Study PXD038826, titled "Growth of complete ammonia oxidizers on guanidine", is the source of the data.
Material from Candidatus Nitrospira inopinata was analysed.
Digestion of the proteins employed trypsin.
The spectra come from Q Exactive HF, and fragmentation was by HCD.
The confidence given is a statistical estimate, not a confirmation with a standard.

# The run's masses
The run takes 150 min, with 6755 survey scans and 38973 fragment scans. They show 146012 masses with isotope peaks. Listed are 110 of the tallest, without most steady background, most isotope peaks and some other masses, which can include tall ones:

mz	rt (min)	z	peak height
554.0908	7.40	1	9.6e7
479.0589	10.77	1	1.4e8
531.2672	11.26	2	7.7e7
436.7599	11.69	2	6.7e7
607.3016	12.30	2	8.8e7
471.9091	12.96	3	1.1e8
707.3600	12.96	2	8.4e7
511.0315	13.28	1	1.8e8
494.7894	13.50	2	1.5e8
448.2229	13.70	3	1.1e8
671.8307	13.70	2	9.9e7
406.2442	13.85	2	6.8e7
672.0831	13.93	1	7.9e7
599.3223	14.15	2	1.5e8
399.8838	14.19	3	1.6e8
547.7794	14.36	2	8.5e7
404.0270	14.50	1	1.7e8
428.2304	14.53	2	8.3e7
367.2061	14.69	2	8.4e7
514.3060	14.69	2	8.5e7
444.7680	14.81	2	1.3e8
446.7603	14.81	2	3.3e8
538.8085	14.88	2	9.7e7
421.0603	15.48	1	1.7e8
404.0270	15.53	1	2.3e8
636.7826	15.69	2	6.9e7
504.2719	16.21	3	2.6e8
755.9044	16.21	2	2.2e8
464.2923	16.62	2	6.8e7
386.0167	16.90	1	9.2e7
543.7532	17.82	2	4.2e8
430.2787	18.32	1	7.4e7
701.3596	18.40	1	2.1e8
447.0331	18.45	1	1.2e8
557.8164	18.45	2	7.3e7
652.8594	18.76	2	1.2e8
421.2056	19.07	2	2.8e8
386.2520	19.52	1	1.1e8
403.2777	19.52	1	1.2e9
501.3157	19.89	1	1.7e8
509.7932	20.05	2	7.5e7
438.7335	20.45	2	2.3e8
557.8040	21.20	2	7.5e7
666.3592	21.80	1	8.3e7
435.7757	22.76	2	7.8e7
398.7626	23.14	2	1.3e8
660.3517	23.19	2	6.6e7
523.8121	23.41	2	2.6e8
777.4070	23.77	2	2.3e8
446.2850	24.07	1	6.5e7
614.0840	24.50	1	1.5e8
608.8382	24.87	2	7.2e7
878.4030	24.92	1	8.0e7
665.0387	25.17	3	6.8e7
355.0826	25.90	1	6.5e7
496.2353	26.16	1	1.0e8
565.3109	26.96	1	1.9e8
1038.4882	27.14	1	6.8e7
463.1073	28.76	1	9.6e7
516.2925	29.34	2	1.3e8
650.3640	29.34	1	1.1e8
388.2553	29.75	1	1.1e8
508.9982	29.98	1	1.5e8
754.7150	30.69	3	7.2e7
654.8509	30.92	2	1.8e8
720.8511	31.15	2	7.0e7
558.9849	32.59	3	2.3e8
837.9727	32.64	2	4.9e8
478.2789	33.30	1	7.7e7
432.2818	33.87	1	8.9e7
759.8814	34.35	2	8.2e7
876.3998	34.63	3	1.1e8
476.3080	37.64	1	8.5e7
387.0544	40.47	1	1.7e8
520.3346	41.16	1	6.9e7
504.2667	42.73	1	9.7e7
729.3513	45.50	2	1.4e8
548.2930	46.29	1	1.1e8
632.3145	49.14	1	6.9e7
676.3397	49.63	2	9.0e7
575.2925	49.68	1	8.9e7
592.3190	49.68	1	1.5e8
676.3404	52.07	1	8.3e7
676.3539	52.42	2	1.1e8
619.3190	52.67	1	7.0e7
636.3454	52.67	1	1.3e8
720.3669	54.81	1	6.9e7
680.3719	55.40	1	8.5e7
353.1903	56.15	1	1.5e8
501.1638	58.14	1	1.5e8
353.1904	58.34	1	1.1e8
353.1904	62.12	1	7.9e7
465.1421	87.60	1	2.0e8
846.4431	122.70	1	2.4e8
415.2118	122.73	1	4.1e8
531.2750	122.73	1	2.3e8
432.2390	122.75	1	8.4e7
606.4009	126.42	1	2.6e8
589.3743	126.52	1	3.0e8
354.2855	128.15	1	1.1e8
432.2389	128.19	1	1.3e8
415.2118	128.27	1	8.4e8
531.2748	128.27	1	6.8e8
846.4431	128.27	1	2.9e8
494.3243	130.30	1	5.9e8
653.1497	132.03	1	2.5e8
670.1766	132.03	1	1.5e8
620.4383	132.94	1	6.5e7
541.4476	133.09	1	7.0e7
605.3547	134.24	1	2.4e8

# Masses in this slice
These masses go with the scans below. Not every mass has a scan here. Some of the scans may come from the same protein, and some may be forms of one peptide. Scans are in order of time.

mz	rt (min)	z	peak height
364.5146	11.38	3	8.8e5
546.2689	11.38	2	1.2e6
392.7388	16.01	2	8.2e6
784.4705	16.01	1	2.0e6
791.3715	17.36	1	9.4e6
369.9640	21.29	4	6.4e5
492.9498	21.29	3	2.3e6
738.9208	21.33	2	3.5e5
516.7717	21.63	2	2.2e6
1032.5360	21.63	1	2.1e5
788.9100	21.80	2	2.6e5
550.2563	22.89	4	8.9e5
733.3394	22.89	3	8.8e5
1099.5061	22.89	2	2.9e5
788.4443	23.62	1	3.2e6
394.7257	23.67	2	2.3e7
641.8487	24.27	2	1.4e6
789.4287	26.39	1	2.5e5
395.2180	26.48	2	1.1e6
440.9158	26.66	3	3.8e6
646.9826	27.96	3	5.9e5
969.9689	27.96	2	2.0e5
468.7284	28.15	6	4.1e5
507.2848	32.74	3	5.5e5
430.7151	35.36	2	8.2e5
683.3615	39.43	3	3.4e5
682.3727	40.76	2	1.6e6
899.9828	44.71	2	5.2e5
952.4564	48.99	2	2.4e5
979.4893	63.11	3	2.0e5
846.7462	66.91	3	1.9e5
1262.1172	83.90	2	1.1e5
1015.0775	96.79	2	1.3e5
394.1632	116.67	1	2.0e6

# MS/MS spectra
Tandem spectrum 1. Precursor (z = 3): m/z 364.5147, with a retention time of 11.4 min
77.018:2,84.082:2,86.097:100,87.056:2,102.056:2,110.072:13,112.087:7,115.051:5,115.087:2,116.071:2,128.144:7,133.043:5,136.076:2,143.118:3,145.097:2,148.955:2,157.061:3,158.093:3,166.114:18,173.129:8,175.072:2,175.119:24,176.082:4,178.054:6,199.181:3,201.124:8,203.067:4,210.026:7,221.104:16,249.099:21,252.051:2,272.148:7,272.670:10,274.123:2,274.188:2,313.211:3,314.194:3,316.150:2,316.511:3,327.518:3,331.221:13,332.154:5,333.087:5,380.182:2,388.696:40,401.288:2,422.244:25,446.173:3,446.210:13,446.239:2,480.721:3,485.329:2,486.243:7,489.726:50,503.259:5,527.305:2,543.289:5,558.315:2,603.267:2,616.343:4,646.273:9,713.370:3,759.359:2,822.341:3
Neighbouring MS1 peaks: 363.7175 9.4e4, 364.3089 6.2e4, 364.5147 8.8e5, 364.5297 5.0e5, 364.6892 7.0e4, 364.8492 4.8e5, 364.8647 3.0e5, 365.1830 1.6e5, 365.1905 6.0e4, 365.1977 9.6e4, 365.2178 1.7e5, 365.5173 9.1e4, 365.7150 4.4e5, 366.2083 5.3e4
Assignment: LSDLC[Carbamidomethyl]GDRR
Estimated probability: 0.99
Lower-ranked matches: none close
Protein: Citrate synthase (prpC, A0A0S4KPI7, Candidatus Nitrospira)
Assigned peaks: immonium L/I (86.10) | y8^2+ (489.73) | y6^2+ (388.70) | y1 (175.12) | y2^2+ (166.11) | y2 (331.22) | y7^2+ (446.21) | y5-NH3 (646.27) | b2 (201.12) | a2 (173.13) | immonium R-NH3 (112.09) | y4-NH3 (486.24) | y5^2+ (332.15) | immonium C(cam) (133.04) | C[Carbamidomethyl]GD internal (333.09) | SD internal (203.07) | y2-NH3 (314.19) | y8-H2O^2+ (480.72) | DLC[Carbamidomethyl]G internal (446.17) | y2-H2O (313.21) | y1-NH3 (158.09) | b3 (316.15) | y6-NH3^2+ (380.18) | LC[Carbamidomethyl] internal (274.12) | y6-NH3 (759.36) | SD-CO internal (175.07)

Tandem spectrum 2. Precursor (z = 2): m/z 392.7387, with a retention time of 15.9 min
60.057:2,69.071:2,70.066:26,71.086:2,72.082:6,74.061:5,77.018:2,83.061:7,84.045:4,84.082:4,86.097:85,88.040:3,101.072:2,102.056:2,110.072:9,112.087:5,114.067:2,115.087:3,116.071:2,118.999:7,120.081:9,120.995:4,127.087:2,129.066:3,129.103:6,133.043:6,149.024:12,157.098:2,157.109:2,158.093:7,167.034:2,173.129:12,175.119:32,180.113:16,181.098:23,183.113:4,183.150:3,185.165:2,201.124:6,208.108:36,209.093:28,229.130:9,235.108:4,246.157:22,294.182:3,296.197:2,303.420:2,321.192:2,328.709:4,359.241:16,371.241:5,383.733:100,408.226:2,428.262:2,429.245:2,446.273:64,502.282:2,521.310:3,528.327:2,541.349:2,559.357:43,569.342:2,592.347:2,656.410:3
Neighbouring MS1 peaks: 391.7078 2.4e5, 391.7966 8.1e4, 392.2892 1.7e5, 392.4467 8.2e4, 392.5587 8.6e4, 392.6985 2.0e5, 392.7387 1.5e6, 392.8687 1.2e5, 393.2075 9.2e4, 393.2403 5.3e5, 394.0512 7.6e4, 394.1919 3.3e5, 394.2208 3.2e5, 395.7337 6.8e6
Assignment: QPISIAR
Estimated probability: 0.99
Lower-ranked matches: none close
Protein: Acetylornithine aminotransferase (argD, A0A0S4KP51, Candidatus Nitrospira)
Assigned peaks: precursor-H2O^2+ (383.73) | immonium L/I (86.10) | y4 (446.27) | y5 (559.36) | b2-H2O (208.11) | y1 (175.12) | b2-NH3 (209.09) | immonium P (70.07) | y2 (246.16) | y3 (359.24) | IS-CO internal (173.13) | y2-NH3 (229.13) | y1-NH3 (158.09) | IS internal (201.12) | immonium R-NH3 (112.09) | IS-H2O internal (183.11) | y6^2+ (328.71) | immonium Q-NH3 (84.05) | b5-H2O (521.31) | y6 (656.41) | b4-H2O (408.23) | b6-H2O (592.35) | y4-H2O (428.26) | y5-H2O (541.35) | a1 (101.07) | y4-NH3 (429.25) | y1-H2O (157.11) | b3-H2O (321.19)

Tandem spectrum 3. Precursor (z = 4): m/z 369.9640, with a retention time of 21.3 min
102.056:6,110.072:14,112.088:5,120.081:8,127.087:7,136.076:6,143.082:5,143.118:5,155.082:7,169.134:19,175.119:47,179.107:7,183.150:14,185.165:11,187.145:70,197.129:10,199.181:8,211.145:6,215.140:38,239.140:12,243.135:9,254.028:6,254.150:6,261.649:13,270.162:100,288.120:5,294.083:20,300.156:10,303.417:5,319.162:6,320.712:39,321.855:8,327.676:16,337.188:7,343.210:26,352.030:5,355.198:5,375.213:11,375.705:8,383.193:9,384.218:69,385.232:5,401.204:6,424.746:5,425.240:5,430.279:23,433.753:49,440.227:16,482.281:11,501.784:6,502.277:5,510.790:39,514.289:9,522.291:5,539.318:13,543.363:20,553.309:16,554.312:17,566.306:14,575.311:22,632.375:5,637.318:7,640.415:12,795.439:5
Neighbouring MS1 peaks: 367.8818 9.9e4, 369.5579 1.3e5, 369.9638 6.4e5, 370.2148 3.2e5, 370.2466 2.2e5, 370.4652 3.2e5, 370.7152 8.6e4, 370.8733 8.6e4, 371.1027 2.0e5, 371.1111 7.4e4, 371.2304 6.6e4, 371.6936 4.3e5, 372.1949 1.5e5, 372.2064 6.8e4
Assignment: TLIEGPVLDHARR
Estimated probability: 0.99
Lower-ranked matches: none close
Protein: Acetylornithine aminotransferase (argD, A0A0S4KP51, Candidatus Nitrospira)
Assigned peaks: y4^2+ (270.16) | a2 (187.15) | y6^2+ (384.22) | y7^2+ (433.75) | y1 (175.12) | y9^2+ (510.79) | b2 (215.14) | y10^2+ (575.31) | y5^2+ (327.68) | y10-H2O^2+ (566.31) | immonium H (110.07) | y4 (539.32) | y4-NH3^2+ (261.65) | y8^2+ (482.28) | y6-H2O^2+ (375.21) | b2-H2O (197.13) | IEG internal (300.16) | IE internal (243.14) | b5 (514.29) | EGPV internal (383.19) | y8^3+ (321.86) | y6-NH3^2+ (375.71) | y5-NH3 (637.32) | GP-CO internal (127.09) | GP internal (155.08) | y5-NH3^2+ (319.16) | immonium E (102.06) | y9-H2O^2+ (501.78) | GPV internal (254.15) | y9-NH3^2+ (502.28) | immonium R-NH3 (112.09) | y3-NH3 (385.23) | y4-NH3 (522.29) | y7-NH3^2+ (425.24) | y7-H2O^2+ (424.75)

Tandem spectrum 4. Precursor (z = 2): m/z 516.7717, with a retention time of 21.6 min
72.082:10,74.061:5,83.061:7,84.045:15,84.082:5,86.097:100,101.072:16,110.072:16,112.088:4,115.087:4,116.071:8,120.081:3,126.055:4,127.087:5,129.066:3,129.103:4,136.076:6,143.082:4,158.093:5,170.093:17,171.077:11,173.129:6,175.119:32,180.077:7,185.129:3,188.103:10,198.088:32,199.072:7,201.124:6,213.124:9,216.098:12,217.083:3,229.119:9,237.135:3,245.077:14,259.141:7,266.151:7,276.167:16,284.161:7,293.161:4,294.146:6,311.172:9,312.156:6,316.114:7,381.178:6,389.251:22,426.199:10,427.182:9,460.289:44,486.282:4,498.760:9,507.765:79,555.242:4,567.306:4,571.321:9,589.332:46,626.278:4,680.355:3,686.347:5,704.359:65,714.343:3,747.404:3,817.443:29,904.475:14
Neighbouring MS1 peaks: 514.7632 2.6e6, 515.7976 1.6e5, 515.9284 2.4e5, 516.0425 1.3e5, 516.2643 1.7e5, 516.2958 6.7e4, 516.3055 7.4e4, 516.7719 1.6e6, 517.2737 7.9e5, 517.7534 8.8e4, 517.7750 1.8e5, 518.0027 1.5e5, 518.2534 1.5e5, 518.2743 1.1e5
Assignment: QSIDEALTR
Estimated probability: 0.99
Lower-ranked matches: none close
Protein: DnaK suppressor protein (Modular protein) (dksA, A0A0S4L0A7, Candidatus Nitrospira)
Assigned peaks: immonium L/I (86.10) | precursor-H2O^2+ (507.77) | y6 (704.36) | y5 (589.33) | y4 (460.29) | y1 (175.12) | b2-H2O (198.09) | y7 (817.44) | y3 (389.25) | a1 (101.07) | y2 (276.17) | immonium E-H2O (84.05) | DE internal (245.08) | y8 (904.48) | b2 (216.10) | a2 (188.10) | b4-H2O (426.20) | y5-H2O (571.32) | b3-H2O (311.17) | ID internal (229.12) | b4-NH3 (427.18) | b2-NH3 (199.07) | y2-NH3 (259.14) | DEA internal (316.11) | b3-NH3 (312.16) | SI-CO internal (173.13) | SI internal (201.12) | y6-H2O (686.35) | immonium T (74.06) | y1-NH3 (158.09) | immonium R-NH3 (112.09) | b6-H2O (626.28) | b5-H2O (555.24) | DE-CO internal (217.08) | AL internal (185.13)

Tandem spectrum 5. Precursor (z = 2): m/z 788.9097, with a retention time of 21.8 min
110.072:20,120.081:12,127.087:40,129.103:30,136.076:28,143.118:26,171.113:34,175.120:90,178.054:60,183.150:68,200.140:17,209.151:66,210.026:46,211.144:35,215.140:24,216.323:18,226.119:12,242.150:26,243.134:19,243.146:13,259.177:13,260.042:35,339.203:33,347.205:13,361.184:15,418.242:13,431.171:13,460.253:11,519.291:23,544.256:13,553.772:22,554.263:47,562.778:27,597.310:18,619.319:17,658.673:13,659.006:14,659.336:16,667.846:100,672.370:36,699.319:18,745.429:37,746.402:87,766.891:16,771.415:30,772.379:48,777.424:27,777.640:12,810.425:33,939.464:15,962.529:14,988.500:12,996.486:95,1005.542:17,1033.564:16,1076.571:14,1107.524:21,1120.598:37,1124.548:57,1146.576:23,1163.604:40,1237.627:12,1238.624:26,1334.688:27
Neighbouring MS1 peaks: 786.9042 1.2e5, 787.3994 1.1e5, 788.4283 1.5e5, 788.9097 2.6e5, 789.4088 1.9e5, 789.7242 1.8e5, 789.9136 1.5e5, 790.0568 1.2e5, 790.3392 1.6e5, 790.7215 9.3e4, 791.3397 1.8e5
Assignment: LEPIQGEGGVHVADR
Estimated probability: 0.99
Lower-ranked matches: none close
Protein: Acetylornithine aminotransferase (argD, A0A0S4KP51, Candidatus Nitrospira)
Assigned peaks: y13^2+ (667.85) | y10 (996.49) | y1 (175.12) | y11 (1124.55) | y11-NH3^2+ (554.26) | y8 (810.43) | PIQ internal (339.20) | y11^2+ (562.78) | y13 (1334.69) | a2 (215.14) | y11-H2O^2+ (553.77) | y11-NH3 (1107.52) | immonium H (110.07) | b2 (243.13) | y5 (597.31) | y12^2+ (619.32) | y13-NH3^2+ (659.34) | y9 (939.46) | y3 (361.18) | y12 (1237.63) | y4 (460.25)

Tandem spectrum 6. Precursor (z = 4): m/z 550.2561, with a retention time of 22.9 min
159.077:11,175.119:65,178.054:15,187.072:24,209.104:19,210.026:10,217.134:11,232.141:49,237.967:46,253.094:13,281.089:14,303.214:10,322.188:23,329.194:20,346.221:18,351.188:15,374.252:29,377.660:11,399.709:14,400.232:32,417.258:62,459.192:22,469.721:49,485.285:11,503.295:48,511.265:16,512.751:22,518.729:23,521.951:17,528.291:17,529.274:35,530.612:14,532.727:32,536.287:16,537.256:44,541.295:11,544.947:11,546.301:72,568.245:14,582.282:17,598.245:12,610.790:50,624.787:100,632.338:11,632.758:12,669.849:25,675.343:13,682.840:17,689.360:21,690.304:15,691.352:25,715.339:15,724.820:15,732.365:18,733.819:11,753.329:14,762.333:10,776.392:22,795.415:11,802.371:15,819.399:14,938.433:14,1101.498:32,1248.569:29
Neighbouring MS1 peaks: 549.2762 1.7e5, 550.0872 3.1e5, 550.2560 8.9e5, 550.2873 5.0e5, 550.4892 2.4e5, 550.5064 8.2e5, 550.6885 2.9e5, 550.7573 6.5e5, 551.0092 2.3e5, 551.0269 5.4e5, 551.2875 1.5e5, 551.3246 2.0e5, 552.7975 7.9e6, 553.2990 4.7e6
Assignment: IAHDTERDYFMSGEEAK[Carbamyl]R
Estimated probability: 0.90
Lower-ranked matches: none close
Protein: ATP-dependent Clp protease proteolytic subunit (clpP, A0A0S4KRV9, Candidatus Nitrospira)
Assigned peaks: b10^2+ (624.79) | y4 (546.30) | y1 (175.12) | y3 (417.26) | b8^2+ (469.72) | y4-NH3 (529.27) | b9 (1101.50) | y3-NH3 (400.23) | b10 (1248.57) | GE internal (187.07) | b3 (322.19) | y2-NH3 (329.19) | AH internal (209.10) | y6 (732.37) | y2 (346.22) | y4-H2O (528.29) | b11^2+ (690.30) | y6-NH3 (715.34) | b12-H2O^2+ (724.82) | y7-NH3 (802.37) | b13-H2O^2+ (753.33) | b8 (938.43) | y7 (819.40) | HD internal (253.09) | y5 (675.34) | GE-CO internal (159.08) | b12^2+ (733.82) | b13^2+ (762.33)

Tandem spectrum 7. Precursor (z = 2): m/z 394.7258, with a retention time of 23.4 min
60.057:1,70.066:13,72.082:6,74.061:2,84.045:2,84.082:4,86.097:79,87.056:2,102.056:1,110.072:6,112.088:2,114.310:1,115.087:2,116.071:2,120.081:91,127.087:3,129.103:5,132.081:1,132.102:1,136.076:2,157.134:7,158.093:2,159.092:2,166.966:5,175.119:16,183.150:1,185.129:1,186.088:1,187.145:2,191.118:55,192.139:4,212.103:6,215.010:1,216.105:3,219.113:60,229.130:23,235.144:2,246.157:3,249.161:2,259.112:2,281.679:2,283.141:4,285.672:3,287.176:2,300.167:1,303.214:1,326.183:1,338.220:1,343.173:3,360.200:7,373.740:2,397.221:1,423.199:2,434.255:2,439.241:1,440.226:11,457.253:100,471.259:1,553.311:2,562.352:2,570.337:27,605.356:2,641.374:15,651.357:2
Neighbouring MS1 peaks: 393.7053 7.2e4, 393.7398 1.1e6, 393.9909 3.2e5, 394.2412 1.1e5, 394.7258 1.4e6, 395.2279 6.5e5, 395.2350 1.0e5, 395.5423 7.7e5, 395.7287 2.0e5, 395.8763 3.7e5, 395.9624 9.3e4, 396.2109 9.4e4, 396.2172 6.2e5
Assignment: FALPNAR
Estimated probability: 0.99
Lower-ranked matches: none close
Protein: ATP-dependent Clp protease proteolytic subunit (clpP, A0A0S4KRV9, Candidatus Nitrospira)
Assigned peaks: y4 (457.25) | immonium F (120.08) | immonium L/I (86.10) | b2 (219.11) | a2 (191.12) | y5 (570.34) | y4^2+ (229.13) | y1 (175.12) | y6 (641.37) | immonium P (70.07) | y4-NH3 (440.23) | AL-CO internal (157.13) | y3 (360.20) | PN internal (212.10) | PNA internal (283.14) | y5^2+ (285.67) | y3-NH3 (343.17) | y2 (246.16) | y1-NH3 (158.09) | y5-NH3 (553.31) | immonium R-NH3 (112.09) | immonium N (87.06) | AL internal (185.13) | y4-H2O (439.24) | NA internal (186.09)

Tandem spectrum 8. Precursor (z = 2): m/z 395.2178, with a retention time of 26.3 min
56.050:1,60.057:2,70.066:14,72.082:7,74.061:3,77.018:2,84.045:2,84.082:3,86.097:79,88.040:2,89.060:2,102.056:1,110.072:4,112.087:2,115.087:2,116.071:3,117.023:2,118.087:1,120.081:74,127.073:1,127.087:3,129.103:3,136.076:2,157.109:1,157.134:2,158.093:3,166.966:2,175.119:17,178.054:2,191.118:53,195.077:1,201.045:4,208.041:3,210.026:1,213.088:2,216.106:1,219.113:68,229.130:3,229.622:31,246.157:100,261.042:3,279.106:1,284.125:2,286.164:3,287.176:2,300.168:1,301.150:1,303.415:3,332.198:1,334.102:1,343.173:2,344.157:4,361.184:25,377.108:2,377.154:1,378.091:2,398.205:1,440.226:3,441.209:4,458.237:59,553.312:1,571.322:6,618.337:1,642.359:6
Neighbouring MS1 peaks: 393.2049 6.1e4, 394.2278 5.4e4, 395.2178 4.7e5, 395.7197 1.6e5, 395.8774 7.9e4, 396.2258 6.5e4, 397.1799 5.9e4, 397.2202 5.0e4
Relative to scan 7, the neutral mass is about 0.98 Da heavier. Recurring here: scan 7's b2, y1 and y2. Moved by the same mass, divided by the ion's charge: scan 7's y3 to 361.18, y4 to 458.24, y4^2+ to 229.62, y5 to 571.32, y5^2+ to 286.16.
Assignment: FALPN[Deamidated]AR
Estimated probability: 0.99
Lower-ranked matches: none close
Protein: ATP-dependent Clp protease proteolytic subunit (clpP, A0A0S4KRV9, Candidatus Nitrospira)
Assigned peaks: y2 (246.16) | immonium L/I (86.10) | immonium F (120.08) | b2 (219.11) | y4 (458.24) | a2 (191.12) | y4^2+ (229.62) | y3 (361.18) | y1 (175.12) | immonium P (70.07) | y5 (571.32) | y6 (642.36) | y4-NH3 (441.21) | y3-NH3 (344.16) | y5^2+ (286.16) | y4-H2O (440.23) | y1-NH3 (158.09) | y2-NH3 (229.13) | PN[Deamidated]A internal (284.13) | PN[Deamidated] internal (213.09) | y3-H2O (343.17) | immonium R-NH3 (112.09) | y1-H2O (157.11) | b3 (332.20)

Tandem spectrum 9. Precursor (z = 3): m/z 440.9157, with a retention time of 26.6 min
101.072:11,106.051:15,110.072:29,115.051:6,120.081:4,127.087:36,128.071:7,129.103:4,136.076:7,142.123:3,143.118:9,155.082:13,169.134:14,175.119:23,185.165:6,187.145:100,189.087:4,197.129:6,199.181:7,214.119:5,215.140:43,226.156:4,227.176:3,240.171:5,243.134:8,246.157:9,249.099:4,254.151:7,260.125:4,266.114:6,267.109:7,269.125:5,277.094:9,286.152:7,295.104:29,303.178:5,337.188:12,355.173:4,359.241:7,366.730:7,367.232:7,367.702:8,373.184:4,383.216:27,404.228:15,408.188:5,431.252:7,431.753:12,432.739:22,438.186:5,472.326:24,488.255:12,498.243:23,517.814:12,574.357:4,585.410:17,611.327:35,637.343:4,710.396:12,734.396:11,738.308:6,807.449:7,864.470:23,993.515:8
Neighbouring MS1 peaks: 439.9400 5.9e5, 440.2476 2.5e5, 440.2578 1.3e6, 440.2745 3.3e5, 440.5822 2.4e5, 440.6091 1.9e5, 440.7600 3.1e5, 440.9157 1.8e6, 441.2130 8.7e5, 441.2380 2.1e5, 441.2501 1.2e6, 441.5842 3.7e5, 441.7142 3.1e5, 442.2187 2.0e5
Against scan 3, this peptide measures about 156.10 Da lighter. The peaks in common include that scan's b2 and y1. Shifted by that mass, divided by the ion's charge: scan 3's y4 to 383.22 (y3 here), y8^2+ to 404.23 (y7^2+ here), y9^2+ to 432.74 (y8^2+ here).
Assignment: TLIEGPVLDHAR
Estimated probability: 0.99
Lower-ranked matches: none close
Protein: Acetylornithine aminotransferase (argD, A0A0S4KP51, Candidatus Nitrospira)
Assigned peaks: a2 (187.15) | b2 (215.14) | GP-CO internal (127.09) | y5 (611.33) | immonium H (110.07) | y3 (383.22) | y4 (498.24) | y8 (864.47) | y1 (175.12) | y8^2+ (432.74) | y7^2+ (404.23) | GP internal (155.08) | y9-H2O^2+ (488.26) | y2 (246.16) | y9 (993.52) | IE internal (243.13) | y7 (807.45) | GPVL internal (367.23) | LI-CO internal (199.18) | GPV internal (254.15) | b2-H2O (197.13) | LI internal (227.18)

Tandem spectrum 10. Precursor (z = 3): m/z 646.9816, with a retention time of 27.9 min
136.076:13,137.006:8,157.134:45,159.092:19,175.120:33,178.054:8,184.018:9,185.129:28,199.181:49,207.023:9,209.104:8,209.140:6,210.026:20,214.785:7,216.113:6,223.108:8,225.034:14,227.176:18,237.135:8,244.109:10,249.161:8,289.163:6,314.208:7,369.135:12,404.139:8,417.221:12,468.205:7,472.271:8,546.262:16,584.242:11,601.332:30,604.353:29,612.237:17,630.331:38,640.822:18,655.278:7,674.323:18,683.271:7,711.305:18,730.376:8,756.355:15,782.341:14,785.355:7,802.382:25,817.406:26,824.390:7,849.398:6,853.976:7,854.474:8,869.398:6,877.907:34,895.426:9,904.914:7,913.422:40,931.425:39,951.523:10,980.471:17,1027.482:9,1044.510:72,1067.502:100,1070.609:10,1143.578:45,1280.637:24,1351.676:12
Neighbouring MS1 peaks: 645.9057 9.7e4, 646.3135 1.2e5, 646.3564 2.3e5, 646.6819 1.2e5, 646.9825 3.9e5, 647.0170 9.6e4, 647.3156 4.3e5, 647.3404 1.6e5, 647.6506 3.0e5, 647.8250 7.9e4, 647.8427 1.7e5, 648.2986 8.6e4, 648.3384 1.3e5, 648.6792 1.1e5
Assignment: IAGWC[Carbamidomethyl]AHVIEQQEQNR
Estimated probability: 0.99
Lower-ranked matches: none close
Protein: Citrate synthase (prpC, A0A0S4KPI7, Candidatus Nitrospira)
Assigned peaks: y8 (1044.51) | y9 (1143.58) | a2 (157.13) | y15^2+ (913.42) | y7 (931.43) | y14^2+ (877.91) | y1 (175.12) | b2 (185.13) | y6 (802.38) | y10 (1280.64) | immonium W (159.09) | y5 (674.32) | y10^2+ (640.82) | y4 (546.26) | y12^2+ (756.36) | y11 (1351.68) | y3 (417.22) | C[Carbamidomethyl]AH internal (369.14) | GW internal (244.11) | b8 (895.43) | y8-NH3 (1027.48) | HV internal (237.14) | AH internal (209.10) | GWC[Carbamidomethyl] internal (404.14) | y15-NH3^2+ (904.91) | y6-NH3 (785.36) | C[Carbamidomethyl]AHV internal (468.21) | HV-CO internal (209.14) | y13^2+ (849.40) | y2 (289.16) | GW-CO internal (216.11) | y14-NH3^2+ (869.40)

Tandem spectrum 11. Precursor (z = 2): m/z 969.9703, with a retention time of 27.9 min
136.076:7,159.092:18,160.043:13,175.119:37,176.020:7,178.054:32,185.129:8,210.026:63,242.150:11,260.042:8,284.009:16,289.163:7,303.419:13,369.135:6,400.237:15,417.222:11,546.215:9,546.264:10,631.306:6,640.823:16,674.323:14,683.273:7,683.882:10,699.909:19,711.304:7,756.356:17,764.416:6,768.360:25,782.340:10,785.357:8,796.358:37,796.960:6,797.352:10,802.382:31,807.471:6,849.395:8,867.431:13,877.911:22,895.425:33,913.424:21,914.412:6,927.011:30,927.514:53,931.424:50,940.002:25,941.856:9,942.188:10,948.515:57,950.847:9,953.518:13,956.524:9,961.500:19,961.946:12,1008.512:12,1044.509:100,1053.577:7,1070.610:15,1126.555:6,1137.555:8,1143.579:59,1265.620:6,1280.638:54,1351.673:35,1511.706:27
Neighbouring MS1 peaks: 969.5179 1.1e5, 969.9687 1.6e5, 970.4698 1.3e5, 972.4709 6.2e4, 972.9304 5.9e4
Same neutral mass as scan 10, at another charge and at about the same time. The peaks in common include that scan's y9, y10, y10^2+, y11, y12^2+, y13^2+, y14^2+ and y15^2+.
Assignment: IAGWC[Carbamidomethyl]AHVIEQQEQNR
Estimated probability: 0.99
Lower-ranked matches: none close
Protein: Citrate synthase (prpC, A0A0S4KPI7, Candidatus Nitrospira)
Assigned peaks: y8 (1044.51) | y9 (1143.58) | y10 (1280.64) | y7 (931.42) | b7 (796.36) | y1 (175.12) | y11 (1351.67) | b8 (895.43) | y6 (802.38) | y12 (1511.71) | a7 (768.36) | y14^2+ (877.91) | y15^2+ (913.42) | immonium W (159.09) | y12^2+ (756.36) | y10^2+ (640.82) | y5 (674.32) | a8 (867.43) | b9 (1008.51) | y3 (417.22) | b3 (242.15) | y4 (546.26) | b2 (185.13) | y13^2+ (849.40) | b10 (1137.56) | y6-NH3 (785.36) | y2 (289.16) | C[Carbamidomethyl]AH internal (369.14) | y9-NH3 (1126.56) | b11 (1265.62)

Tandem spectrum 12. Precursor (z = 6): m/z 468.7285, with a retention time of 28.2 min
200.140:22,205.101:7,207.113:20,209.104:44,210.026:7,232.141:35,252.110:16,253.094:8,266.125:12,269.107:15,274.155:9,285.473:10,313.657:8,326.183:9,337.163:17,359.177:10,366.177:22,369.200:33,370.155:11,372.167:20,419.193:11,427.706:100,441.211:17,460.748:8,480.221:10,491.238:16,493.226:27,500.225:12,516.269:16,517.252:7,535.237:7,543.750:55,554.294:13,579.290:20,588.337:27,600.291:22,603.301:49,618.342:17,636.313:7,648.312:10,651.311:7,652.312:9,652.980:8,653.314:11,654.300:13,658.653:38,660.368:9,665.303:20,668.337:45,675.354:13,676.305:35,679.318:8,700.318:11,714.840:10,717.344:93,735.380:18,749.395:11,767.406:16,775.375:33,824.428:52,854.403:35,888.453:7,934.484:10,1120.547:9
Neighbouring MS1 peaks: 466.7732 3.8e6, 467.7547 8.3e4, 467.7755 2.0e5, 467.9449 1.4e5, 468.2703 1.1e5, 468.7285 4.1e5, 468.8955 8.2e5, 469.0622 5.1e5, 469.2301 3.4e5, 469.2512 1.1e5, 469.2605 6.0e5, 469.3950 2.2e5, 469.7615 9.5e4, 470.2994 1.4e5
Assignment: YAHQK[Carbamyl]YGADRFEVITMHNSFHGR
Estimated probability: 0.80
Lower-ranked matches: something else (prob. 0.20)
Protein: Acetylornithine aminotransferase (argD, A0A0S4KP51, Candidatus Nitrospira), if the peptide is right
Assigned peaks: y7^2+ (427.71) | y6 (717.34) | y9^2+ (543.75) | y5 (603.30) | AH internal (209.10) | y17^3+ (658.65) | y2 (232.14) | y7 (854.40) | y3 (369.20) | y8^2+ (493.23) | y10^2+ (600.29) | a2 (207.11) | b3 (372.17) | AHQ internal (337.16) | HN internal (252.11) | y4 (516.27) | MH internal (269.11) | b5-NH3 (654.30) | b4 (500.23) | HQ internal (266.13) | y7-NH3^2+ (419.19) | y6-NH3 (700.32) | b5-H2O (653.31) | TMH internal (370.16) | y7^3+ (285.47) | y6^2+ (359.18) | y9-NH3^2+ (535.24)

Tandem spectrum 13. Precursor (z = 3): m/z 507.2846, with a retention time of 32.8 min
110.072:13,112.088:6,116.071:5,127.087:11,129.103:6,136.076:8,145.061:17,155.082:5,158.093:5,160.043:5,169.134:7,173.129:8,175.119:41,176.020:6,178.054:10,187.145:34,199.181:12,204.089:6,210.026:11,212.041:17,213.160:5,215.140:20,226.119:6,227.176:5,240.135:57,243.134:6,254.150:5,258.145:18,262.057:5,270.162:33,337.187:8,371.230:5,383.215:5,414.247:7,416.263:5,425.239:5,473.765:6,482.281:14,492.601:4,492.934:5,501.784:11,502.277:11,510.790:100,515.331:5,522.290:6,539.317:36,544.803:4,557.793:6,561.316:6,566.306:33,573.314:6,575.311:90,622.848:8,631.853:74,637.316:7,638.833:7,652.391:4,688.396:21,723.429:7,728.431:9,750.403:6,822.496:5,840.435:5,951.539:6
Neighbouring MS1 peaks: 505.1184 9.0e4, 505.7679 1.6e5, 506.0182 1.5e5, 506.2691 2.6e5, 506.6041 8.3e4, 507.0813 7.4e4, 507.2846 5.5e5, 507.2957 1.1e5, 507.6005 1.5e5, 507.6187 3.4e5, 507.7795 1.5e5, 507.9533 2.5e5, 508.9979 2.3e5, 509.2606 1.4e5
Compared with scan 3, this peptide measures about 43.01 Da heavier. The peaks in common include that scan's y1, y4, y4^2+, y8^2+, y9^2+ and y10^2+. Moved by the same mass: that scan's b2 to 258.15.
Assignment: [Carbamyl]-TLIEGPVLDHARR
Estimated probability: 0.90
Lower-ranked matches: none close
Protein: Acetylornithine aminotransferase (argD, A0A0S4KP51, Candidatus Nitrospira)
Assigned peaks: y9^2+ (510.79) | y10^2+ (575.31) | y11^2+ (631.85) | b2-H2O (240.14) | y1 (175.12) | y4 (539.32) | y4^2+ (270.16) | y10-H2O^2+ (566.31) | y12^2+ (688.40) | IE-CO internal (215.14) | b2 (258.15) | b1 (145.06) | y8^2+ (482.28) | immonium H (110.07) | LI-CO internal (199.18) | y9-NH3^2+ (502.28) | y9-H2O^2+ (501.78) | GP-CO internal (127.09) | y11-H2O^2+ (622.85) | y5-NH3 (637.32) | IE internal (243.13) | y6-NH3 (750.40) | immonium R-NH3 (112.09) | y4-NH3 (522.29) | y8-NH3^2+ (473.77) | y7-NH3^2+ (425.24) | VL internal (213.16) | LI internal (227.18) | b3 (371.23) | GP internal (155.08) | GPV internal (254.15) | y1-NH3 (158.09)

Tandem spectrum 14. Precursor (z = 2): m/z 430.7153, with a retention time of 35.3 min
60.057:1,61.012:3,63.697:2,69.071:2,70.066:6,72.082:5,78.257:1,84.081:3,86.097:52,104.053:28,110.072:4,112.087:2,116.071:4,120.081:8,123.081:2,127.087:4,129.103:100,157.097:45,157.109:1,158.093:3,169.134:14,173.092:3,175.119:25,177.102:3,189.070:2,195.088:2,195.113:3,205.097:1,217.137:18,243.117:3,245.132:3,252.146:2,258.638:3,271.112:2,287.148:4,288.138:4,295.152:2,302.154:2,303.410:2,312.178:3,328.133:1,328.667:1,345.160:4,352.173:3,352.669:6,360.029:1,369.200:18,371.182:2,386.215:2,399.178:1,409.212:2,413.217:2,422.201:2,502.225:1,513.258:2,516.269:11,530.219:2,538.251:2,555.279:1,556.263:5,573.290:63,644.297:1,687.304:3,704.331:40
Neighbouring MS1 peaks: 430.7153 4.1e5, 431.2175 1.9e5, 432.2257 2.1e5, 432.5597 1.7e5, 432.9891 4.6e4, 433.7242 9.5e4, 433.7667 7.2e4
Assignment: [Carbamyl]-IMGFGHR
Estimated probability: 0.75
Lower-ranked matches: [Carbamyl]-LMGFGHR (prob. 0.05); something else (prob. 0.20)
Protein: Citrate synthase (prpC, A0A0S4KPI7, Candidatus Nitrospira), if the peptide is right
Assigned peaks (top candidate): a1 (129.10) | y5 (573.29) | immonium L/I (86.10) | b1 (157.10) | y6 (704.33) | immonium M (104.05) | y1 (175.12) | y3 (369.20) | y4 (516.27) | immonium F (120.08) | y6^2+ (352.67) | y5-NH3 (556.26) | y5^2+ (287.15) | b2 (288.14) | immonium H (110.07) | b3 (345.16) | y6-NH3 (687.30) | y2 (312.18) | y4^2+ (258.64) | y3-NH3 (352.17) | y1-NH3 (158.09) | GF-CO internal (177.10) | precursor-NH3^2+ (422.20) | y2-NH3 (295.15) | MG internal (189.07) | immonium R-NH3 (112.09) | GH internal (195.09) | GFGH internal (399.18) | y1-H2O (157.11) | GF internal (205.10)

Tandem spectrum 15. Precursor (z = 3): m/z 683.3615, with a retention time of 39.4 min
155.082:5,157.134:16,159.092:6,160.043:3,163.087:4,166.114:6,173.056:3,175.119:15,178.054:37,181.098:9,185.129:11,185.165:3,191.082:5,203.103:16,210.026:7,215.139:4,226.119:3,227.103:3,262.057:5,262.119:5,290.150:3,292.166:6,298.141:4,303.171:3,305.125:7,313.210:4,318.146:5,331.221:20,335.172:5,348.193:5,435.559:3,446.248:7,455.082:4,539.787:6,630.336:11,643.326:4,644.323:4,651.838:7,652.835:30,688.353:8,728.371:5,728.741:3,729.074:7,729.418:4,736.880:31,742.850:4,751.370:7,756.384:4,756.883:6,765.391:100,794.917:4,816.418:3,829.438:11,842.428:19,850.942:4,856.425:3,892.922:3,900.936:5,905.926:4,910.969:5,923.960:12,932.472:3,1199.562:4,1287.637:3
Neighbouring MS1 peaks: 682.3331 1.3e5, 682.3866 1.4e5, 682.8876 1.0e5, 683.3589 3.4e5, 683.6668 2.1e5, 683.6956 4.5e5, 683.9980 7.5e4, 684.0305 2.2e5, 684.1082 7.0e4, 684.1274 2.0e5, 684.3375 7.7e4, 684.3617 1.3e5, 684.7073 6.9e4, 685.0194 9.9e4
Assignment: ALYK[Carbamyl]GPAPEAYVALDDRR
Estimated probability: 0.90
Lower-ranked matches: none close
Protein: Citrate synthase (prpC, A0A0S4KPI7, Candidatus Nitrospira)
Assigned peaks: y14^2+ (765.39) | y13^2+ (736.88) | y11^2+ (652.84) | y2 (331.22) | y15-NH3^2+ (842.43) | a2 (157.13) | y1 (175.12) | y16-NH3^2+ (923.96) | b2 (185.13) | y12^2+ (688.35) | y3 (446.25) | y2^2+ (166.11) | y14-NH3^2+ (756.88) | y9^2+ (539.79) | GP internal (155.08) | y6-NH3 (728.37) | b3 (348.19) | YK[Carbamyl] internal (335.17) | y15^2+ (850.94) | APE internal (298.14) | y11-NH3^2+ (644.32) | y14-H2O^2+ (756.38) | y2-H2O (313.21) | GPA internal (226.12) | PE internal (227.10) | y16^2+ (932.47) | y11-NH3 (1287.64)

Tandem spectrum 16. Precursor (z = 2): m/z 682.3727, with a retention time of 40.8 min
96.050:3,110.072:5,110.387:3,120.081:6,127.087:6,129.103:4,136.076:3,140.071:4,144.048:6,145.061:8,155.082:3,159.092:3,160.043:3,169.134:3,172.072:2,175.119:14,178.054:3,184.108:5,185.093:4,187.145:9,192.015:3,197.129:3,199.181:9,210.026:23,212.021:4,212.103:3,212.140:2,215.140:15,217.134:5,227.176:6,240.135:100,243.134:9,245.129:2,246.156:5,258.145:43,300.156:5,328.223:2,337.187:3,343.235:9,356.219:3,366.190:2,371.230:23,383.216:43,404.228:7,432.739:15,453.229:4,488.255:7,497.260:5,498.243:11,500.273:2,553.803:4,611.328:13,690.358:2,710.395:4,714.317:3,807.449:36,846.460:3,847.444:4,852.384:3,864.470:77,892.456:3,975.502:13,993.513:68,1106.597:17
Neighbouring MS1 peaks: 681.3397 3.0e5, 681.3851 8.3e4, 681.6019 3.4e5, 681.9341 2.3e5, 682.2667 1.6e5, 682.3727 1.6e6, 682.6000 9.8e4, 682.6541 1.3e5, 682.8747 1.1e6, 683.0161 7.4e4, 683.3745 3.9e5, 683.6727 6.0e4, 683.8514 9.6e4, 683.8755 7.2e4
Compared with scan 9, the neutral mass is about 43.01 Da heavier. Recurring here: that scan's y3, y4, y5, y7, y7^2+, y8, y8^2+ and y9. Shifted by that mass: scan 9's b2 to 258.15.
Assignment: [Carbamyl]-TLIEGPVLDHAR
Estimated probability: 0.90
Lower-ranked matches: none close
Protein: Acetylornithine aminotransferase (argD, A0A0S4KP51, Candidatus Nitrospira)
Assigned peaks: b2-H2O (240.14) | y8 (864.47) | y9 (993.51) | b2 (258.15) | y3 (383.22) | y7 (807.45) | b3 (371.23) | y10 (1106.60) | IE-CO internal (215.14) | y8^2+ (432.74) | y1 (175.12) | y5 (611.33) | y9-H2O (975.50) | y4 (498.24) | IE internal (243.13) | a3 (343.24) | LI-CO internal (199.18) | b1 (145.06) | y7^2+ (404.23) | y9-H2O^2+ (488.26) | GP-CO internal (127.09) | LI internal (227.18) | y9^2+ (497.26) | IEG internal (300.16) | immonium H (110.07) | y2 (246.16) | y8-NH3 (847.44) | y6 (710.40) | y10^2+ (553.80) | LIE internal (356.22) | PV-CO internal (169.13) | y8-H2O (846.46) | GP internal (155.08) | PV internal (197.13) | b4 (500.27) | y3-NH3 (366.19)

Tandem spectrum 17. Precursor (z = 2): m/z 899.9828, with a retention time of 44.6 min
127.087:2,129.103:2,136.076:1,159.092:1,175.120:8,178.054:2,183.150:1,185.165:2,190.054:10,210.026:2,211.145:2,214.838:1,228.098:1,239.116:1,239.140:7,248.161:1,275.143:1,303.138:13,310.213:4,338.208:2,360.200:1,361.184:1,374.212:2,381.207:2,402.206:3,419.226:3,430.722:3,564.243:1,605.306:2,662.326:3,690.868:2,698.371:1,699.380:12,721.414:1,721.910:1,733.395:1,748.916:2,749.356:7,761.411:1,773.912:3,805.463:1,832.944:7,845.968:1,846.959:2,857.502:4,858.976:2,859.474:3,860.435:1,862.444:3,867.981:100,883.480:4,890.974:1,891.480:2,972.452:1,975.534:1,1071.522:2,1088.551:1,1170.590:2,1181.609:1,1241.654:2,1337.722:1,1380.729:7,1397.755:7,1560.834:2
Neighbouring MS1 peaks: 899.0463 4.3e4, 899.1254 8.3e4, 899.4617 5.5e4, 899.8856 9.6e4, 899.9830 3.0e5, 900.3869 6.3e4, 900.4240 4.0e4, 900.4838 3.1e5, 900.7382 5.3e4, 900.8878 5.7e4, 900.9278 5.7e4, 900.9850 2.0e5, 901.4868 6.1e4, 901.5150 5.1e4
Assignment: [Acetyl]-M[Oxidation]LVPIVVEQTNRGER
Estimated probability: 0.99
Lower-ranked matches: none close
Protein: ATP-dependent Clp protease proteolytic subunit (clpP, A0A0S4KRV9, Candidatus Nitrospira)
Assigned peaks: precursor-CH4SO^2+ (867.98) | b2 (303.14) | y12^2+ (699.38) | b1 (190.05) | y1 (175.12) | y12-NH3 (1380.73) | y12 (1397.76) | b2-CH4SO (239.14) | LVP internal (310.21) | y7^2+ (430.72) | b3 (402.21) | precursor-H2O^2+ M+1 (891.48) | y12-NH3^2+ (690.87) | y10-NH3 (1170.59) | b3-CH4SO (338.21) | y13^2+ (748.92) | a3 (374.21) | y9-NH3 (1071.52) | b14-CH4SO (1560.83) | precursor-H2O^2+ (890.97) | y3 (361.18) | a2 (275.14) | y8-NH3 (972.45) | y7 (860.44) | y9 (1088.55) | y14^2+ (805.46)

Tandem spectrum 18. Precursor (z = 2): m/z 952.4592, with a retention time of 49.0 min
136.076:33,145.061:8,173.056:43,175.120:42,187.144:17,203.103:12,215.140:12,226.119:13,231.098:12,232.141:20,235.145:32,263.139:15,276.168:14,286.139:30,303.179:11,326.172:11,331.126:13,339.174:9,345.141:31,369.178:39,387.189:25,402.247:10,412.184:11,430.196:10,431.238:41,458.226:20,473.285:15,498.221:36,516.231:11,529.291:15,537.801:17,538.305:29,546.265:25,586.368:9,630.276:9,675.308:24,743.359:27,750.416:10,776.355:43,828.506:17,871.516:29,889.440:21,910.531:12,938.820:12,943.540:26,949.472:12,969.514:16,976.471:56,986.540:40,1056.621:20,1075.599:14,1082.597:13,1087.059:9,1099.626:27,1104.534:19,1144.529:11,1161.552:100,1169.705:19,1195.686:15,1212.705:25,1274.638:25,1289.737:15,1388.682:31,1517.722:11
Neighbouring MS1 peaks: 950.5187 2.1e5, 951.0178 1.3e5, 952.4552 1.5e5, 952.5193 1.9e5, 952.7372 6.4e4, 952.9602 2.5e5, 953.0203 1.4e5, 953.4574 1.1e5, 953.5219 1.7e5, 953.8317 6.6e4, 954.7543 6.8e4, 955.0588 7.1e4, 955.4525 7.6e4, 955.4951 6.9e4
Assignment: [Carbamyl]-EITENLGQSLTEDQQR
Estimated probability: 0.90
Lower-ranked matches: none close
Protein: DnaK suppressor protein (Modular protein) (dksA, A0A0S4L0A7, Candidatus Nitrospira)
Assigned peaks: y10 (1161.55) | y8 (976.47) | y6 (776.36) | b1 (173.06) | y1 (175.12) | y3 (431.24) | b3-H2O (369.18) | b4-H2O (498.22) | y12 (1388.68) | TEN internal (345.14) | b2 (286.14) | b6 (743.36) | y4 (546.27) | y11 (1274.64) | b3 (387.19) | y5 (675.31) | y7 (889.44) | ITEN internal (458.23) | y9 (1104.53) | IT-CO internal (187.14) | TE internal (231.10) | TE-CO internal (203.10) | IT internal (215.14) | y10-NH3 (1144.53) | y2 (303.18) | y13 (1517.72) | b4 (516.23) | b5 (630.28) | a1 (145.06)

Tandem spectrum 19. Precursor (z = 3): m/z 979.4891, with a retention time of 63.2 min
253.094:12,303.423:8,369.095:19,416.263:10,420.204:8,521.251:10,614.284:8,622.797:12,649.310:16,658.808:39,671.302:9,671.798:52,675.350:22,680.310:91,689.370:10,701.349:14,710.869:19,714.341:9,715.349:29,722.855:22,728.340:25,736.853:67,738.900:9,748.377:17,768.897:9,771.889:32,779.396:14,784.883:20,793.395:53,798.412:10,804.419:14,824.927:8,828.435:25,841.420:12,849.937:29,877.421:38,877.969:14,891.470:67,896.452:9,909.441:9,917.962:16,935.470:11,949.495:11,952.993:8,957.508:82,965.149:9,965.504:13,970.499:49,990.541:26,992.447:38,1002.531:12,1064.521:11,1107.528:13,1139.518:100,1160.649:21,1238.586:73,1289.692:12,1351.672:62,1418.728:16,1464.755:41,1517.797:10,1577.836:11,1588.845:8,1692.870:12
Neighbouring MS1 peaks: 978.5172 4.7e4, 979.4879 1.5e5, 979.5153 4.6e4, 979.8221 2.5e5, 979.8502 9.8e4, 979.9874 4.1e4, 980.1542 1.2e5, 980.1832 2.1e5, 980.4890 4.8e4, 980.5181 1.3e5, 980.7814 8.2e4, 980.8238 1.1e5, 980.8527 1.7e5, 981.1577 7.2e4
Assignment: ELREFC[Carbamidomethyl]TK[Carbamyl]HDILLVFDEVQTGMGR
Estimated probability: 0.90
Lower-ranked matches: none close
Protein: Acetylornithine aminotransferase (argD, A0A0S4KP51, Candidatus Nitrospira)
Assigned peaks: y10 (1139.52) | b10^2+ (680.31) | y11 (1238.59) | b11^2+ (736.85) | y12 (1351.67) | b12^2+ (793.40) | b10-NH3^2+ (671.80) | y13 (1464.76) | y8 (877.42) | y9 (992.45) | b13^2+ (849.94) | b11-NH3^2+ (728.34) | b5 (675.35) | b12-NH3^2+ (784.88) | y7 (748.38) | y6 (649.31) | b8 (1107.53) | b13-NH3^2+ (841.42) | b9^2+ (622.80) | y15 (1692.87) | HD internal (253.09) | y14 (1577.84) | y5 (521.25) | b10-H2O^2+ (671.30) | y4 (420.20) | b9-NH3^2+ (614.28)

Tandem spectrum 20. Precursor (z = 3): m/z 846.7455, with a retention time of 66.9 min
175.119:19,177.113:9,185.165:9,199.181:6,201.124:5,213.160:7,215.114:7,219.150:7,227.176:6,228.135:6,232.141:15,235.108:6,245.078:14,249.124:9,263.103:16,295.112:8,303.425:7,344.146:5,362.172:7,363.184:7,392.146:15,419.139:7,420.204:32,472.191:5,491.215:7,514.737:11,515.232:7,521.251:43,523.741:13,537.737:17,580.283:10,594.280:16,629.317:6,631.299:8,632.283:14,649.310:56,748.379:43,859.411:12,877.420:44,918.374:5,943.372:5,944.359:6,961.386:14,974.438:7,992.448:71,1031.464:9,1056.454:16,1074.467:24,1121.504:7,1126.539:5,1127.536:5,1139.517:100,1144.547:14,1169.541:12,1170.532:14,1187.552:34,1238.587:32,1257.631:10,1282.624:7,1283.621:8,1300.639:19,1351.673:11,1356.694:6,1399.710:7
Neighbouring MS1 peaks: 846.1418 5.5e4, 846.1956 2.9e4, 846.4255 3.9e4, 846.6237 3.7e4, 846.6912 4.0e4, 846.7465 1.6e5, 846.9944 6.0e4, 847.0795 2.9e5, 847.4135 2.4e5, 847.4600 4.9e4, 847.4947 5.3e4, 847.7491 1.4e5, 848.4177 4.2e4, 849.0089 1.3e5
Against scan 19, this peptide measures about 398.23 Da lighter. Shared peaks include that scan's y5, y6, y7, y8, y9, y10, y11 and y12. Shifted by that mass, divided by the ion's charge: that scan's b11^2+ to 537.74 (b8^2+ here), b12^2+ to 594.28 (b9^2+ here).
Assignment: EFC[Carbamidomethyl]TK[Carbamyl]HDILLVFDEVQTGMGR
Estimated probability: 0.90
Lower-ranked matches: none close
Protein: Acetylornithine aminotransferase (argD, A0A0S4KP51, Candidatus Nitrospira)
Assigned peaks: y10 (1139.52) | y9 (992.45) | y6 (649.31) | y8 (877.42) | y5 (521.25) | y7 (748.38) | b9 (1187.55) | y11 (1238.59) | y4 (420.20) | b8 (1074.47) | y1 (175.12) | b10 (1300.64) | b8^2+ (537.74) | FD internal (263.10) | b9^2+ (594.28) | b8-H2O (1056.45) | FDE internal (392.15) | y2 (232.14) | y6-NH3 (632.28) | b9-NH3 (1170.53) | DE internal (245.08) | b7 (961.39) | y8-H2O (859.41) | b9-H2O (1169.54) | y12 (1351.67) | LV-CO internal (185.17) | a2 (249.12) | y6-H2O (631.30) | b10-NH3 (1283.62) | b11 (1399.71) | VFDE internal (491.22) | y10-H2O (1121.50) | b3-H2O (419.14) | VFD internal (362.17) | LV internal (213.16) | b10-H2O (1282.62) | y2-NH3 (215.11) | y9-H2O (974.44) | y3 (363.18) | b7-NH3 (944.36) | VQ internal (228.14) | IL internal (227.18) | IL-CO internal (199.18) | FD-CO internal (235.11) | b7-H2O (943.37) | DEV internal (344.15) | b7-H2O^2+ (472.19)

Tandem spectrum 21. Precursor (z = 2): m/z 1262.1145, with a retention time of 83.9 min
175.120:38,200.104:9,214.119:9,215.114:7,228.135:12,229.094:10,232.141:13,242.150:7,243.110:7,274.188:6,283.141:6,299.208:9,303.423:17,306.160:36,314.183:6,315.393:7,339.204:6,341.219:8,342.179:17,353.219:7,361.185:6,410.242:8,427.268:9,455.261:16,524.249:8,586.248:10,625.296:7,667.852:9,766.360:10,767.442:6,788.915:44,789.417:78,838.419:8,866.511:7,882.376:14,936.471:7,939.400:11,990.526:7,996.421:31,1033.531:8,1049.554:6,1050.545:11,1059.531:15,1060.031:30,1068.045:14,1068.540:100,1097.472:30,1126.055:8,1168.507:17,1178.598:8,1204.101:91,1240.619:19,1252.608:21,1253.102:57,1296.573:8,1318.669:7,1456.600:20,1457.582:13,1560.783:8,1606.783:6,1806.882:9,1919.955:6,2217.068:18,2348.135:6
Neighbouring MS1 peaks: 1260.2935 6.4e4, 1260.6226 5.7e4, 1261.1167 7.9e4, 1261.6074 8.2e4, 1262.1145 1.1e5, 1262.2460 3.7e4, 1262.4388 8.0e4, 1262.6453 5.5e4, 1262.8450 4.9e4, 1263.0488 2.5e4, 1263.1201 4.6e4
Assignment: DVGDQALMDLERELGISLMEMR selected as M+2
Estimated probability: 0.90
Lower-ranked matches: none close
Protein: DnaK suppressor protein (Modular protein) (dksA, A0A0S4L0A7, Candidatus Nitrospira)
Assigned peaks: y18^2+ M+1 (1068.54) | y13^2+ M+1 (789.42) | precursor-NH3^2+ M+1 (1253.10) | y13^2+ (788.92) | y1 (175.12) | y2 (306.16) | y18-NH3^2+ M+1 (1060.03) | precursor-NH3^2+ (1252.61) | y18-NH3^2+ (1059.53) | y18^2+ (1068.05) | y6 (766.36) | b6 (586.25) | y11^2+ (667.85) | y10 (1178.60) | y8 (936.47) | y9 (1049.55)

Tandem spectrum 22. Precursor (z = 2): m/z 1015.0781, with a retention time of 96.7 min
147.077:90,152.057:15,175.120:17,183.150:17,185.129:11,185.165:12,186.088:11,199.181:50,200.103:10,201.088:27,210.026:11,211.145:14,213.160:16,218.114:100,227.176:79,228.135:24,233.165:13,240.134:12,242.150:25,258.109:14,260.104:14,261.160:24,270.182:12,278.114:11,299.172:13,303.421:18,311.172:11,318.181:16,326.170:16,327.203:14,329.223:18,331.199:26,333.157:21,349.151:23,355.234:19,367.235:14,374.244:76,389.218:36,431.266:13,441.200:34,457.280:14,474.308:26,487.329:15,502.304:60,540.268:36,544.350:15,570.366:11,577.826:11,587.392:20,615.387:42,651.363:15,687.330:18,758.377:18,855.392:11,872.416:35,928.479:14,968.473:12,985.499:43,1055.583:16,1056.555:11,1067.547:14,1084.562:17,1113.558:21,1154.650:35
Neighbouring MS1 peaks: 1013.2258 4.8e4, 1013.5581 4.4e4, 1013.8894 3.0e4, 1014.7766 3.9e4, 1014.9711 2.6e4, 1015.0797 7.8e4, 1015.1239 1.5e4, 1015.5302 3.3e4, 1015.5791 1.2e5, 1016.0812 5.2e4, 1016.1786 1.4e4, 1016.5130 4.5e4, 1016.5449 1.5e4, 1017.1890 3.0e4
Assignment: IIFLGAPIDDVFANLVIAQ
Estimated probability: 0.99
Lower-ranked matches: none close
Protein: ATP-dependent Clp protease proteolytic subunit (clpP, A0A0S4KRV9, Candidatus Nitrospira)
Assigned peaks: y2 (218.11) | y1 (147.08) | b2 (227.18) | b3 (374.24) | a2 (199.18) | b6 (615.39) | FLGA internal (389.22) | PIDDV internal (540.27) | b11 (1154.65) | PIDD internal (441.20) | y2-NH3 (201.09) | y3 (331.20) | LGA internal (242.15) | FAN internal (333.16) | a6 (587.39) | FLG internal (318.18) | PID internal (326.17) | b10 (1055.58) | b5 (544.35) | b4 (487.33) | NLV internal (327.20) | ANL internal (299.17) | IFLG internal (431.27) | y2-H2O (200.10)

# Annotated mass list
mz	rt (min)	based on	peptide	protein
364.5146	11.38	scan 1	LSDLC[Carbamidomethyl]GDRR	prpC
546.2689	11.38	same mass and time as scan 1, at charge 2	LSDLC[Carbamidomethyl]GDRR	prpC
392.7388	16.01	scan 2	QPISIAR	argD
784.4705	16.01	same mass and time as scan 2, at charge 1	QPISIAR	argD
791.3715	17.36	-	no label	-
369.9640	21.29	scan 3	TLIEGPVLDHARR	argD
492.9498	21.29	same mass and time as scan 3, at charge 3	TLIEGPVLDHARR	argD
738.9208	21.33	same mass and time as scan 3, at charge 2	TLIEGPVLDHARR	argD
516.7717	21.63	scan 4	QSIDEALTR	dksA
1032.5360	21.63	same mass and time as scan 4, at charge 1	QSIDEALTR	dksA
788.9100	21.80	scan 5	LEPIQGEGGVHVADR	argD
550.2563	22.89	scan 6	IAHDTERDYFMSGEEAK[Carbamyl]R	clpP
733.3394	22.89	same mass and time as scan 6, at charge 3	IAHDTERDYFMSGEEAK[Carbamyl]R	clpP
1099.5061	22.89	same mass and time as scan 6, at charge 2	IAHDTERDYFMSGEEAK[Carbamyl]R	clpP
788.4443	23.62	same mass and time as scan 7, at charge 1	FALPNAR	clpP
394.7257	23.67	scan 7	FALPNAR	clpP
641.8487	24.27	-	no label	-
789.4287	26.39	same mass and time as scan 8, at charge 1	FALPN[Deamidated]AR	clpP
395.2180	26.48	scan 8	FALPN[Deamidated]AR	clpP
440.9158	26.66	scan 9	TLIEGPVLDHAR	argD
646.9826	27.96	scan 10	IAGWC[Carbamidomethyl]AHVIEQQEQNR	prpC
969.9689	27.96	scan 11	IAGWC[Carbamidomethyl]AHVIEQQEQNR	prpC
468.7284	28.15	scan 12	YAHQK[Carbamyl]YGADRFEVITMHNSFHGR (uncertain)	argD, if the peptide is right
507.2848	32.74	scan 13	[Carbamyl]-TLIEGPVLDHARR	argD
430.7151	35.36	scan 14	[Carbamyl]-IMGFGHR (uncertain)	prpC, if the peptide is right
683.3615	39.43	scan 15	ALYK[Carbamyl]GPAPEAYVALDDRR	prpC
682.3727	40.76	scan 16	[Carbamyl]-TLIEGPVLDHAR	argD
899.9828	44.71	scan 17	[Acetyl]-M[Oxidation]LVPIVVEQTNRGER	clpP
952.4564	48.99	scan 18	[Carbamyl]-EITENLGQSLTEDQQR	dksA
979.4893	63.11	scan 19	ELREFC[Carbamidomethyl]TK[Carbamyl]HDILLVFDEVQTGMGR	argD
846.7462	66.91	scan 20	EFC[Carbamidomethyl]TK[Carbamyl]HDILLVFDEVQTGMGR	argD
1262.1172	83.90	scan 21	DVGDQALMDLERELGISLMEMR selected as M+2	dksA
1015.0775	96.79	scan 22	IIFLGAPIDDVFANLVIAQ	clpP
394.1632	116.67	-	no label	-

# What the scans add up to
- Scans 1, 10, 11 and 15: 3 peptides of Citrate synthase (prpC, A0A0S4KPI7, Candidatus Nitrospira). These scans cover residues 291-299, 348-363 and 369-386 of its 386 residues. Scan 14 may belong here too.
- Scans 2, 3, 5, 9, 13, 16, 19 and 20: 6 peptides of Acetylornithine aminotransferase (argD, A0A0S4KP51, Candidatus Nitrospira). These scans cover residues 21-27, 189-203, 208-231 and 298-310 of its 405 residues. Scan 12 may belong here too.
- Scans 4, 18 and 21: 3 peptides of DnaK suppressor protein (Modular protein) (dksA, A0A0S4L0A7, Candidatus Nitrospira). These scans cover residues 80-95, 102-123 and 128-136 of its 186 residues.
- Scans 6, 7, 8, 17 and 22: 4 peptides of ATP-dependent Clp protease proteolytic subunit (clpP, A0A0S4KRV9, Candidatus Nitrospira). These scans cover residues 1-15, 28-46, 112-118 and 164-181 of its 210 residues.